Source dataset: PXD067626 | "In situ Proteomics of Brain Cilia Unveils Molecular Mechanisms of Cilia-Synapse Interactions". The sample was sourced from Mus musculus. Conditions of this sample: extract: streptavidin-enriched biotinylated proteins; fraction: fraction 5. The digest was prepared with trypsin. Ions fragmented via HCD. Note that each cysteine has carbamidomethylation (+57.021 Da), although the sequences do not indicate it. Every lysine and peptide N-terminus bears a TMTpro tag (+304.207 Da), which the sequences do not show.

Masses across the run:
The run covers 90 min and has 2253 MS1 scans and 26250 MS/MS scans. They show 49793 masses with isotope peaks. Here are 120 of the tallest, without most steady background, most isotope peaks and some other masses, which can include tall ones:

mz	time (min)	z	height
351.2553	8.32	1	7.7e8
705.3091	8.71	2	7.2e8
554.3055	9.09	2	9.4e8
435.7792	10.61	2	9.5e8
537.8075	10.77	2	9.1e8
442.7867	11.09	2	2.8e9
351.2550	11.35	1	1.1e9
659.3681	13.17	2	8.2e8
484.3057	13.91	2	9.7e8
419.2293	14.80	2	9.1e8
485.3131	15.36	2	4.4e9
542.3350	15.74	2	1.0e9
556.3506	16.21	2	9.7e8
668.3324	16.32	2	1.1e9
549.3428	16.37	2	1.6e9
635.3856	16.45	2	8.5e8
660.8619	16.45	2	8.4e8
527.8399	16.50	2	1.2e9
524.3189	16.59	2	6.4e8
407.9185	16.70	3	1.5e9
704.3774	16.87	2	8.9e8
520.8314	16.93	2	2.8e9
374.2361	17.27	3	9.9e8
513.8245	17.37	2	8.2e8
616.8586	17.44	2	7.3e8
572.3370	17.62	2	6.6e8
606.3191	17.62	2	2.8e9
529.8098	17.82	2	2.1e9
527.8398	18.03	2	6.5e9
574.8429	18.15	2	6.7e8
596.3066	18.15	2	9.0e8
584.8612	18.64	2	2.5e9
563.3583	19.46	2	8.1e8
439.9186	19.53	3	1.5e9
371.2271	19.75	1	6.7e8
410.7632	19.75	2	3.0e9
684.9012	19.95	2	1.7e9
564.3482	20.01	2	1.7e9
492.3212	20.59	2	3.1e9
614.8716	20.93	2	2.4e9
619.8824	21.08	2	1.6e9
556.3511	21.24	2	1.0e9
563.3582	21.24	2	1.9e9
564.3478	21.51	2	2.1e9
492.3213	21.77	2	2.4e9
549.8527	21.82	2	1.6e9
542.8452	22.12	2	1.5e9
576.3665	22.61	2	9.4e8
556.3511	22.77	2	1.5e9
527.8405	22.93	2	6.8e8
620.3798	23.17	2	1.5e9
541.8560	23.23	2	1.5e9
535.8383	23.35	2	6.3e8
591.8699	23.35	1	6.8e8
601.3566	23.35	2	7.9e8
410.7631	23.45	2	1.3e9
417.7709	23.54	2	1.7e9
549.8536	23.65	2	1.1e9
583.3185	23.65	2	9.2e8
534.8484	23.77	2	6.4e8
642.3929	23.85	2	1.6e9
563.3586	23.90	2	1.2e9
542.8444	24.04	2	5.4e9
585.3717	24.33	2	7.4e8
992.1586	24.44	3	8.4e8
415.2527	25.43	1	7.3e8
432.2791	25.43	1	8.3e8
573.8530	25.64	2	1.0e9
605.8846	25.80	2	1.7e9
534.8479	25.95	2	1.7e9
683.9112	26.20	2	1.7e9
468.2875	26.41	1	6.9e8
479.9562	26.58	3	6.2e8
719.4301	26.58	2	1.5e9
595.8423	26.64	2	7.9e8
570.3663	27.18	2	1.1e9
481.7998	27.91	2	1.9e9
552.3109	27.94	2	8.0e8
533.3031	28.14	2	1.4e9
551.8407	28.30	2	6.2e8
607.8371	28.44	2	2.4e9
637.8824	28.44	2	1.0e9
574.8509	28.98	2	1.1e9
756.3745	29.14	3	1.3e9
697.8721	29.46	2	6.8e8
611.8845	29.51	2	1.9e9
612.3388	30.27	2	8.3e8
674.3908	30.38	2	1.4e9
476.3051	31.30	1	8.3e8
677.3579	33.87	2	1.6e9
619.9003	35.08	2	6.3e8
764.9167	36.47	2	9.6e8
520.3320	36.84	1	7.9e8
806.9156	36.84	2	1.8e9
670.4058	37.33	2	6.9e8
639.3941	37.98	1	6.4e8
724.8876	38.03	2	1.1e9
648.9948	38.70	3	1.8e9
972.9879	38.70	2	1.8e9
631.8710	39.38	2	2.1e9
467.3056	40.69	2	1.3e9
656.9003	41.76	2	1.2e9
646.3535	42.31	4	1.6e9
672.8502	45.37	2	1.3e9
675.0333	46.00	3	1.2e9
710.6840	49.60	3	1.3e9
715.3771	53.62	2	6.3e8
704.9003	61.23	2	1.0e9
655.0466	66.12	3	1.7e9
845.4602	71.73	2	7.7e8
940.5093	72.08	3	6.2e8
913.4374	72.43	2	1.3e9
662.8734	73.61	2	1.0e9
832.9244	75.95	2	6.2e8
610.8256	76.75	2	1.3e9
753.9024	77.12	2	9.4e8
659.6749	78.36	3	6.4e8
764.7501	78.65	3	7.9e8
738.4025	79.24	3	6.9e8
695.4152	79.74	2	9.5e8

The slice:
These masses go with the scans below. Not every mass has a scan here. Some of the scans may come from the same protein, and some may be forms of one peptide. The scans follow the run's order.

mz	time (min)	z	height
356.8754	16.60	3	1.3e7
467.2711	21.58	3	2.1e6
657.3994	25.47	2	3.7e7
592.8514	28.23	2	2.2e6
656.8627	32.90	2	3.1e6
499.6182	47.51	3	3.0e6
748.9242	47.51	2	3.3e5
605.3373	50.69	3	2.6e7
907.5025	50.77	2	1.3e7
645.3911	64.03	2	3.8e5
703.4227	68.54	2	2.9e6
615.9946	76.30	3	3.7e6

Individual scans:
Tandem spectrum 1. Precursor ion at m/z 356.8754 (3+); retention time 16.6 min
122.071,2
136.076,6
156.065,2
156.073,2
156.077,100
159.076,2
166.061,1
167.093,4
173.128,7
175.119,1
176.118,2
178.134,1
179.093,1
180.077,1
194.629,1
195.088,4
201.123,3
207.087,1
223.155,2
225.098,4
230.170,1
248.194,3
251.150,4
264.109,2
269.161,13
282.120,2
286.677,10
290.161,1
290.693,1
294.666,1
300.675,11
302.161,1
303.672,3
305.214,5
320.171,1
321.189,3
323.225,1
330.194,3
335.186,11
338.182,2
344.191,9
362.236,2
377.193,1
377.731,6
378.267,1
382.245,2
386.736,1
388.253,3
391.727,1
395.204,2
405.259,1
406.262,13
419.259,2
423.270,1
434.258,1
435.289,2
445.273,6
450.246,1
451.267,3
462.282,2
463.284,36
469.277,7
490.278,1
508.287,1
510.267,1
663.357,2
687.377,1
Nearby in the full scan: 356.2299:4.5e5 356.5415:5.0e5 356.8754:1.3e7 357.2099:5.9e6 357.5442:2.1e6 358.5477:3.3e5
Possible peptides:
#1 TGHSLLH, probability 0.99
From: Succinate dehydrogenase [ubiquinone] flavoprotein subunit, mitochondrial (Sdha, Q8K2B3)
Peak identities: y1 at 156.077, GH-CO internal at 167.093, SL-CO internal at 173.128, GH internal at 195.088, SL internal at 201.123, HS-H2O internal at 207.087, HS internal at 225.098, y2-H2O at 251.150, GHS-H2O internal at 264.109, y2 at 269.161, GHS internal at 282.120, y5-H2O(2+) at 294.666, b3(2+) at 300.675, y5(2+) at 303.672, cleaved tag at 305.214, HSL-H2O internal at 320.171, b4-H2O(2+) at 335.186, HSL internal at 338.182, b4(2+) at 344.191, a1 at 378.267, y3 at 382.245, b5-H2O(2+) at 391.727, GHSL internal at 395.204, b1 at 406.262, a2 at 435.289, b2-H2O at 445.273, y4-H2O at 451.267, b2 at 463.284, y4 at 469.277, y6 at 663.357, b4 at 687.377

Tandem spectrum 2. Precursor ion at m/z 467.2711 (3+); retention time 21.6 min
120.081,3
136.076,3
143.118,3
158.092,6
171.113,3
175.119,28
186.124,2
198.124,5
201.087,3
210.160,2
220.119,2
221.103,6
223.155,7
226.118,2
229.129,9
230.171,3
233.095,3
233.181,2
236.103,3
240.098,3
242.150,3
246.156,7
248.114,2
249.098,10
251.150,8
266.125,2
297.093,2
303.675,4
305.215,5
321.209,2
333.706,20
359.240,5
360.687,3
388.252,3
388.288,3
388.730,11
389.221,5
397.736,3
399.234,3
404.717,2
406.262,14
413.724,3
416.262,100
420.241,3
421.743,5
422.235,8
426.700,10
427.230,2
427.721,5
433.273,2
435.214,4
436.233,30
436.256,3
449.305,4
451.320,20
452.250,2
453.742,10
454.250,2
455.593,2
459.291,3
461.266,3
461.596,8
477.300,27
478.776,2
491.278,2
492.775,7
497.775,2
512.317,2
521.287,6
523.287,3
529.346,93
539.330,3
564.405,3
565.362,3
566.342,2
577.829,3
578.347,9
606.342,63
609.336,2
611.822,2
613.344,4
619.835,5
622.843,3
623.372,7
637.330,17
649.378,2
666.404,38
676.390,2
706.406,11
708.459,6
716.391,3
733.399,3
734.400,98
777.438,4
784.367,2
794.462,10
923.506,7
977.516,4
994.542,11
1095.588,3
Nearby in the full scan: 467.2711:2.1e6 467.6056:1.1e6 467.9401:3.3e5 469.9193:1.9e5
Possible peptides:
#1 TAEQHLGLAR, probability 0.99
From: Spectrin beta chain (Sptbn4, Q8VIE5)
Peak identities: LG-CO internal at 143.118, y1-NH3 at 158.092, LG internal at 171.113, y1 at 175.119, AE internal at 201.087, HL-CO internal at 223.155, y2-NH3 at 229.129, GLA internal at 242.150, y2 at 246.156, HL internal at 251.150, QH internal at 266.125, cleaved tag at 305.215, y6(2+) at 333.706, y3 at 359.240, y7-NH3(2+) at 389.221, y7(2+) at 397.736, y4-NH3 at 399.234, b1 at 406.262, y4 at 416.262, b5-H2O(2+) at 427.230, b5-NH3(2+) at 427.721, b5(2+) at 436.233, a2 at 449.305, y8-NH3(2+) at 453.742, b2-H2O at 459.291, prec-H2O(3+) at 461.266, prec-NH3(3+) at 461.596, b2 at 477.300, b6(2+) at 492.775, y9(2+) at 497.775, y5-NH3 at 512.317, b7(2+) at 521.287, y5 at 529.346, b8(2+) at 577.829, a3 at 578.347, b3 at 606.342, b9(2+) at 613.344, y6-NH3 at 649.378, y6 at 666.404, a4 at 706.406, b4-H2O at 716.391, b4 at 734.400, y7-NH3 at 777.438, y7 at 794.462, y8 at 923.506, y9-NH3 at 977.516, y9 at 994.542

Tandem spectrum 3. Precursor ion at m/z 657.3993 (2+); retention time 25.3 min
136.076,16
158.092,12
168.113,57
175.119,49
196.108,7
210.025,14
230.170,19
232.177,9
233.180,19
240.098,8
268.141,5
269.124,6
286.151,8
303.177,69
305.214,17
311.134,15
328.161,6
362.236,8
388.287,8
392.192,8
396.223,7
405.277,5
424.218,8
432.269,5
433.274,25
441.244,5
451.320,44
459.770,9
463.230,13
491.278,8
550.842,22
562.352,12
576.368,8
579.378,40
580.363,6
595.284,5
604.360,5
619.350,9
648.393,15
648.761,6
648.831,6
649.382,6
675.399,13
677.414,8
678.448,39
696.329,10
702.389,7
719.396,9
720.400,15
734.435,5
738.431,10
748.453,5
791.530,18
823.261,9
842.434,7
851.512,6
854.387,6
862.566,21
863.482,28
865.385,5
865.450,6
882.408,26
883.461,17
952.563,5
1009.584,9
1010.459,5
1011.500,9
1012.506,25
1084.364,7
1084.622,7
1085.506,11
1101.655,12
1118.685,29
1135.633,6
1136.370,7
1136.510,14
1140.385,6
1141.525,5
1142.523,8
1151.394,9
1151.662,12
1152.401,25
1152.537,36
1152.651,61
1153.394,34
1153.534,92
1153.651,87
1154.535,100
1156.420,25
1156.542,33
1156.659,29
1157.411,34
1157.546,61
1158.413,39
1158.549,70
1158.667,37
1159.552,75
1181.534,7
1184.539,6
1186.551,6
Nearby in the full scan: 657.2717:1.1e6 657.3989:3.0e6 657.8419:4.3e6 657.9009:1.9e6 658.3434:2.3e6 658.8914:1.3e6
Possible peptides:
#1 GTLTGEK, probability 0.75
From: Ubiquitin carboxyl-terminal hydrolase 30 (Usp30, Q3UN04), if the peptide is right
Peak identities: cleaved tag at 305.214, b1 at 362.236, y1 at 451.320, y2-H2O at 562.352, b3 at 576.368, y2 at 580.363, prec-H2O(2+) at 648.393, b4 at 677.414, b5 at 734.435, y4 at 738.431, y5 at 851.512, b6 at 863.482, y6 at 952.563

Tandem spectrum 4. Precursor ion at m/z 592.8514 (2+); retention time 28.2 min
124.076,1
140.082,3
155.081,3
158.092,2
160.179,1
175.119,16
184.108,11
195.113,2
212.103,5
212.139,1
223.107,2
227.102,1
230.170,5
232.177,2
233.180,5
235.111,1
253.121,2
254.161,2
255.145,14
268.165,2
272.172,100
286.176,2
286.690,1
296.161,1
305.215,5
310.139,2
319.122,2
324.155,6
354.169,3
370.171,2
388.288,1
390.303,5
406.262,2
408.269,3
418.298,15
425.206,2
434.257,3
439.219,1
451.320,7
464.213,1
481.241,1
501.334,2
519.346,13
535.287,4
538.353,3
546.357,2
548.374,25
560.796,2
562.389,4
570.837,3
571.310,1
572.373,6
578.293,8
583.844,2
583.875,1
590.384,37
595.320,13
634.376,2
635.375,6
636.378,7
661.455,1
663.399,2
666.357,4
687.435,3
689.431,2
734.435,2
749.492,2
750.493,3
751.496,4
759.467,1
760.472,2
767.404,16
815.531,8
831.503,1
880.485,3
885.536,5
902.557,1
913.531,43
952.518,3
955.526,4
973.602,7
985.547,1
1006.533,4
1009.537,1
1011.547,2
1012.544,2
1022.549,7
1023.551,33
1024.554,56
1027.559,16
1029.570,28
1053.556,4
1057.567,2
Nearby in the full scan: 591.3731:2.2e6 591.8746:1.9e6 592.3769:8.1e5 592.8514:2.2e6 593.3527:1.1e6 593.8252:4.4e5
Possible peptides:
#1 LTAPPEPR, probability 0.99
From: Spectrin beta chain (Sptbn4, Q8VIE5)
Peak identities: y1-NH3 at 158.092, y1 at 175.119, PP internal at 195.113, PE internal at 227.102, y2-H2O at 254.161, y2-NH3 at 255.145, y2 at 272.172, cleaved tag at 305.215, PPE internal at 324.155, a1 at 390.303, b1 at 418.298, y4-NH3 at 481.241, b2-H2O at 501.334, b2 at 519.346, a3 at 562.389, b3-H2O at 572.373, y5-NH3 at 578.293, prec-H2O(2+) at 583.844, b3 at 590.384, y5 at 595.320, y6 at 666.357, b4 at 687.435, y7 at 767.404, a6 at 885.536, b6 at 913.531

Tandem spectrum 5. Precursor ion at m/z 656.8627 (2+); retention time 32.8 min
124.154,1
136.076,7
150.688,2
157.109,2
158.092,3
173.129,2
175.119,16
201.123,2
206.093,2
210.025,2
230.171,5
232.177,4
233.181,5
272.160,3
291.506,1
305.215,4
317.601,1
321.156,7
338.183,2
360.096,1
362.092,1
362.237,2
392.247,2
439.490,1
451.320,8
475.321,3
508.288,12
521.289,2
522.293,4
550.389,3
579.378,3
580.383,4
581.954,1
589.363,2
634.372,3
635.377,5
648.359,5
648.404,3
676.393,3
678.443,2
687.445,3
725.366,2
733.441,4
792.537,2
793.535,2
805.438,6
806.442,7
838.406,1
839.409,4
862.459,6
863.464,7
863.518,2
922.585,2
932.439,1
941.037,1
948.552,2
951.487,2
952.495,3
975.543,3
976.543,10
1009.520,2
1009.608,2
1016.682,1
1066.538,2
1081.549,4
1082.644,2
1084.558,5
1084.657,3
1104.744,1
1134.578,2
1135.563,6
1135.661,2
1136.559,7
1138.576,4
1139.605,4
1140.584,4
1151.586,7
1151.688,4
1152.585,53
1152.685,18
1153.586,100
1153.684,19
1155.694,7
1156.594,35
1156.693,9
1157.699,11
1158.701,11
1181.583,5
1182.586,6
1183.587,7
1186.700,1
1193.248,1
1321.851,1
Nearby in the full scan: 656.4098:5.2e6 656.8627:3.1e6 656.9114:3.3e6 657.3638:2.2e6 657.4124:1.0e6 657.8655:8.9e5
Possible peptides:
#1 GLNSEGLYR, probability 0.90
From: N-chimaerin (Chn1, Q91V57)
Peak identities: imm. Y at 136.076, y1-H2O at 157.109, y1-NH3 at 158.092, y1 at 175.119, cleaved tag at 305.215, y2-NH3 at 321.156, y2 at 338.183, b1 at 362.237, b2 at 475.321, y4 at 508.288, b3 at 589.363, a4 at 648.404, b4 at 676.393, b5 at 805.438, y7 at 838.406, b6 at 862.459, y8 at 951.487, b7 at 975.543

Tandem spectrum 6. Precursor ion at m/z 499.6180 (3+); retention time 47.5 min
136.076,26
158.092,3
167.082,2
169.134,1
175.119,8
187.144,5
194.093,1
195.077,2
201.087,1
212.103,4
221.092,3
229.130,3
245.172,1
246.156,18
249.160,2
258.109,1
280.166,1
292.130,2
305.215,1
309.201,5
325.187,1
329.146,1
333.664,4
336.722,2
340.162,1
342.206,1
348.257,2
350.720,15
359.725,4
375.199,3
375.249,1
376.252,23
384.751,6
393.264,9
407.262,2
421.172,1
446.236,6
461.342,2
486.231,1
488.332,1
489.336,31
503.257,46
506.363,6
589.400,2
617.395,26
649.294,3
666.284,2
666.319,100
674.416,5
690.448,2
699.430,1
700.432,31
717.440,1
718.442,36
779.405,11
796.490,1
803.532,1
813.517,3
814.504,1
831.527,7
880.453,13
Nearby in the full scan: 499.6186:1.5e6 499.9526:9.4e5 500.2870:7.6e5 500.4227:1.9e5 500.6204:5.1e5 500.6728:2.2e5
Possible peptides:
#1 ALQTIYGAEAR, probability 0.99
From: Succinate dehydrogenase [ubiquinone] flavoprotein subunit, mitochondrial (Sdha, Q8K2B3)
Peak identities: imm. Y at 136.076, y1-NH3 at 158.092, y1 at 175.119, AE internal at 201.087, YG internal at 221.092, y2-NH3 at 229.130, y2 at 246.156, GAE internal at 258.109, YGA internal at 292.130, cleaved tag at 305.215, GAEA internal at 329.146, y6(2+) at 333.664, a1 at 348.257, y3 at 375.199, b1 at 376.252, YGAE internal at 421.172, y4 at 446.236, a2 at 461.342, y5-NH3 at 486.231, b2 at 489.336, y5 at 503.257, a3 at 589.400, b3 at 617.395, y6-NH3 at 649.294, y6 at 666.319, a4 at 690.448, b4-H2O at 700.432, b4 at 718.442, y7 at 779.405, a5 at 803.532, b5-H2O at 813.517, b5-NH3 at 814.504, b5 at 831.527, y8 at 880.453

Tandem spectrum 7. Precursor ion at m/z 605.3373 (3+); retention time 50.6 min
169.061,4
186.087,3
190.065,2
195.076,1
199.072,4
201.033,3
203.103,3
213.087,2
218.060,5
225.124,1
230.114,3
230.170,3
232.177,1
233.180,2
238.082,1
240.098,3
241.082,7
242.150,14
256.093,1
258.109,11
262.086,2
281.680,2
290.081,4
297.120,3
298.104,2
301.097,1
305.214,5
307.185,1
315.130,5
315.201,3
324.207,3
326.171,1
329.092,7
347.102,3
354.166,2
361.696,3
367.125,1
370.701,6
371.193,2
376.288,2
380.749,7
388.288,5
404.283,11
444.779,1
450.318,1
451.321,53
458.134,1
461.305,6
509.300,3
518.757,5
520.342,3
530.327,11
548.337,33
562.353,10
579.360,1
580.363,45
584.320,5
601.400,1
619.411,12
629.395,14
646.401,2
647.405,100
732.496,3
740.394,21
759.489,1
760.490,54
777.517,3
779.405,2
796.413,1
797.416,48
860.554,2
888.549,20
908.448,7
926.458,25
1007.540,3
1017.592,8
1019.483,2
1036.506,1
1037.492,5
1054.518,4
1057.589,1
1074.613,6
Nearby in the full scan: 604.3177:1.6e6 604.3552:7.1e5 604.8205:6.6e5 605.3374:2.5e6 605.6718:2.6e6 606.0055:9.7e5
Possible peptides:
#1 VGSVLQEGCEK, probability 0.99
From: Succinate dehydrogenase [ubiquinone] flavoprotein subunit, mitochondrial (Sdha, Q8K2B3)
Peak identities: GC-CO internal at 190.065, GC internal at 218.060, QE-CO internal at 230.114, QE-H2O internal at 240.098, LQ internal at 242.150, QE internal at 258.109, CE-CO internal at 262.086, y2-H2O(2+) at 281.680, CE internal at 290.081, QEG-H2O internal at 297.120, cleaved tag at 305.214, QEG internal at 315.130, EGC-H2O internal at 329.092, EGC internal at 347.102, y3-H2O(2+) at 361.696, y3(2+) at 370.701, LQE internal at 371.193, a1 at 376.288, b1 at 404.283, y1 at 451.321, b2 at 461.305, y6-H2O(2+) at 518.757, a3 at 520.342, b3-H2O at 530.327, b3 at 548.337, y2-H2O at 562.353, y2 at 580.363, a4 at 619.411, b4-H2O at 629.395, b4 at 647.405, a5 at 732.496, y3 at 740.394, b5 at 760.490, y4-H2O at 779.405, y4 at 797.416, a6 at 860.554, b6 at 888.549, y5-H2O at 908.448, y5 at 926.458, b7 at 1017.592, y6-H2O at 1036.506, y6-NH3 at 1037.492, y6 at 1054.518, b8-NH3 at 1057.589, b8 at 1074.613

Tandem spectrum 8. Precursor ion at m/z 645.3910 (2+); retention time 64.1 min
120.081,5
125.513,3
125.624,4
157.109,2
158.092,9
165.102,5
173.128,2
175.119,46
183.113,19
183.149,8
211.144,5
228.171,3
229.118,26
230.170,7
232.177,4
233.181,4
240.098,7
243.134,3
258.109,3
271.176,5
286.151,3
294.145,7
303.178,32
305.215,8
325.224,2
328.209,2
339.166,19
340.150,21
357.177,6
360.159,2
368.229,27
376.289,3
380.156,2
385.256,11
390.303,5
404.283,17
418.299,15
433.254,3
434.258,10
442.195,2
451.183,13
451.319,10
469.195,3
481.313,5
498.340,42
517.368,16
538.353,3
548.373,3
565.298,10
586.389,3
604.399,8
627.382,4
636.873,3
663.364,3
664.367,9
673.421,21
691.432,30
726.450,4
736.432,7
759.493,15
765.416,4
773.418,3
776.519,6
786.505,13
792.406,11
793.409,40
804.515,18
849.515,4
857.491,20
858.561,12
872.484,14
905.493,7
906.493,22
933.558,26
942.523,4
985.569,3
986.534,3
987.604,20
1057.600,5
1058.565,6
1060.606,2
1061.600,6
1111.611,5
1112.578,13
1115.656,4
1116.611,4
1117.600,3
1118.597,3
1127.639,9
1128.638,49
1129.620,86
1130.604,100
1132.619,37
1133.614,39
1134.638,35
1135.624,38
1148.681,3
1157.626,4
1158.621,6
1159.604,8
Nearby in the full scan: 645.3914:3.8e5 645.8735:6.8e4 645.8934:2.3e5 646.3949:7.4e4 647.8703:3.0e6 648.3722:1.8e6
Possible peptides:
#1 IVELVEQR, probability 0.95
From: Spectrin beta chain (Sptbn4, Q8VIE5)
Peak identities: y1-H2O at 157.109, y1-NH3 at 158.092, y1 at 175.119, y2-NH3 at 286.151, y2 at 303.178, cleaved tag at 305.215, a1 at 390.303, b1 at 418.299, b2 at 517.368, prec-NH3(2+) at 636.873, b4 at 759.493, y6 at 773.418, b5 at 858.561, y7 at 872.484, b6 at 987.604, b7 at 1115.656

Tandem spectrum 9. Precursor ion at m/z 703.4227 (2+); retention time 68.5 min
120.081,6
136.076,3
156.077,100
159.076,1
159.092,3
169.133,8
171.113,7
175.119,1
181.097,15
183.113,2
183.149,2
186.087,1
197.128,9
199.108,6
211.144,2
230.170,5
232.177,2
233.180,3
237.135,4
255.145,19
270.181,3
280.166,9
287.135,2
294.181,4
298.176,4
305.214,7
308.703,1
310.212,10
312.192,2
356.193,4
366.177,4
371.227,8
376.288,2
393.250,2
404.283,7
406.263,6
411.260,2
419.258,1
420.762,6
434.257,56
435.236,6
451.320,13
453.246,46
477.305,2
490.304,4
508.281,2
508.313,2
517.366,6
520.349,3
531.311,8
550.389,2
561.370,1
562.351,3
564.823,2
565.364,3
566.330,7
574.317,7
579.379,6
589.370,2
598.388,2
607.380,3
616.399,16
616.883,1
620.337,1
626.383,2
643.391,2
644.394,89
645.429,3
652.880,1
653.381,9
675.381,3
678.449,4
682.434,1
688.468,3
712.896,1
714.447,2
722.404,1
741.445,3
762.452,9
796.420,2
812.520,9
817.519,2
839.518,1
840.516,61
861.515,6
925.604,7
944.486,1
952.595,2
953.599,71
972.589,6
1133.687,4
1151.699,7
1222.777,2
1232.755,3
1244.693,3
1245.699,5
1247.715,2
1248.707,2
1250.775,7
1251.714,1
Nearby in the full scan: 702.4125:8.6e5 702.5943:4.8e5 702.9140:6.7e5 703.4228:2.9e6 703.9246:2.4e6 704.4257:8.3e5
Possible peptides:
#1 EPIPVLPTVH, probability 0.99
From: Succinate dehydrogenase [ubiquinone] flavoprotein subunit, mitochondrial (Sdha, Q8K2B3)
Peak identities: y1 at 156.077, PV-CO internal at 169.133, PT-CO internal at 171.113, PT-H2O internal at 181.097, PI-CO internal at 183.149, PV internal at 197.128, PT internal at 199.108, PI internal at 211.144, y2-H2O at 237.135, y2 at 255.145, PTV-H2O internal at 280.166, LPT-H2O internal at 294.181, PTV internal at 298.176, cleaved tag at 305.214, IPV internal at 310.212, LPT internal at 312.192, y3 at 356.193, a1 at 406.263, VLPT internal at 411.260, b1 at 434.257, y4-H2O at 435.236, y4 at 453.246, PVLPT internal at 508.313, PIPVL internal at 520.349, b2 at 531.311, y5 at 566.330, PVLPTV internal at 607.380, a3 at 616.399, b3-H2O at 626.383, b3 at 644.394, b4 at 741.445, y7 at 762.452, a5 at 812.520, b5 at 840.516, a6 at 925.604, b6 at 953.599, y9 at 972.589, b8-H2O at 1133.687, b8 at 1151.699, a9 at 1222.777, b9-H2O at 1232.755, b9 at 1250.775

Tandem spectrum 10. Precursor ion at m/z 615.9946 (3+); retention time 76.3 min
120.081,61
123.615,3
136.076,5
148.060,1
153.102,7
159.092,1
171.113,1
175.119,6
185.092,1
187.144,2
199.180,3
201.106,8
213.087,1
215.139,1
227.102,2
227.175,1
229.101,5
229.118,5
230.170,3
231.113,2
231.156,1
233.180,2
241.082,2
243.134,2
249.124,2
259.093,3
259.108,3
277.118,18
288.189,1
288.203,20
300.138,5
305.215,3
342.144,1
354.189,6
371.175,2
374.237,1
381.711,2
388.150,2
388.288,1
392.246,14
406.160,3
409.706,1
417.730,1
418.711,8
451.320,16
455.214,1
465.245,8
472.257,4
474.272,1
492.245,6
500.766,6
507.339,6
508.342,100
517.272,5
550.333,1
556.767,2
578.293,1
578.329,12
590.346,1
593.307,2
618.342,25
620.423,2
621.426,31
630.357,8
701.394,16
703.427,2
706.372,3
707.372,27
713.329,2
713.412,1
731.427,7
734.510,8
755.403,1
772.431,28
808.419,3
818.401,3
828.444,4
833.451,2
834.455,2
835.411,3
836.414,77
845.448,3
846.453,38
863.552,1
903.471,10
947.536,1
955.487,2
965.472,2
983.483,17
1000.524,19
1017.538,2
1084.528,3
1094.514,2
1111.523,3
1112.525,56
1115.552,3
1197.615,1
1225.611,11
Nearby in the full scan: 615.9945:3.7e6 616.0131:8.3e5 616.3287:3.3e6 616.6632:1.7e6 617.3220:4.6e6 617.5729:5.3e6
Possible peptides:
#1 SPELDPMAALNDIR, probability 0.99
From: N-chimaerin (Chn1, Q91V57)
Peak identities: y1 at 175.119, y2 at 288.203, PMA internal at 300.138, cleaved tag at 305.215, PMAA internal at 371.175, b1 at 392.246, PELD internal at 455.214, y9(2+) at 500.766, y4 at 517.272, a3 at 590.346, b3 at 618.342, y5 at 630.357, y6 at 701.394, a4 at 703.427, b4-H2O at 713.412, b4 at 731.427, y7-NH3 at 755.403, y7 at 772.431, b5-H2O at 828.444, b5 at 846.453, y8 at 903.471, y9 at 1000.524, y10 at 1115.552

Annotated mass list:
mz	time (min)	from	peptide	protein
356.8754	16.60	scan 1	TGHSLLH	Sdha
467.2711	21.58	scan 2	TAEQHLGLAR	Sptbn4
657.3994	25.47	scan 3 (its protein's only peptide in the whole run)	GTLTGEK (uncertain)	Usp30, if the peptide is right (rests on one peptide)
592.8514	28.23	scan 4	LTAPPEPR	Sptbn4
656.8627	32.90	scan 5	GLNSEGLYR	Chn1
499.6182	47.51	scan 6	ALQTIYGAEAR	Sdha
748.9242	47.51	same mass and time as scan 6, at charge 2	ALQTIYGAEAR	Sdha
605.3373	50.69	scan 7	VGSVLQEGCEK	Sdha
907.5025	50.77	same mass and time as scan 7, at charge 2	VGSVLQEGCEK	Sdha
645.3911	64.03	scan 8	IVELVEQR	Sptbn4
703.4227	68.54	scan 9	EPIPVLPTVH	Sdha
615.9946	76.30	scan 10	SPELDPMAALNDIR	Chn1

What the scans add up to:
- Scans 1, 6, 7 and 9: 4 peptides of Succinate dehydrogenase [ubiquinone] flavoprotein subunit, mitochondrial (Sdha, Q8K2B3). These scans cover residues 196-202, 398-407, 528-538 and 575-585 of its 664 residues.
- Scans 2, 4 and 8: 3 peptides of Spectrin beta chain (Sptbn4, Q8VIE5). These scans cover residues 248-257, 968-975 and 1856-1863 of its 2561 residues.
- Scans 5 and 10: 2 peptides of N-chimaerin (Chn1, Q91V57). These scans cover residues 296-304 and 429-442 of its 459 residues.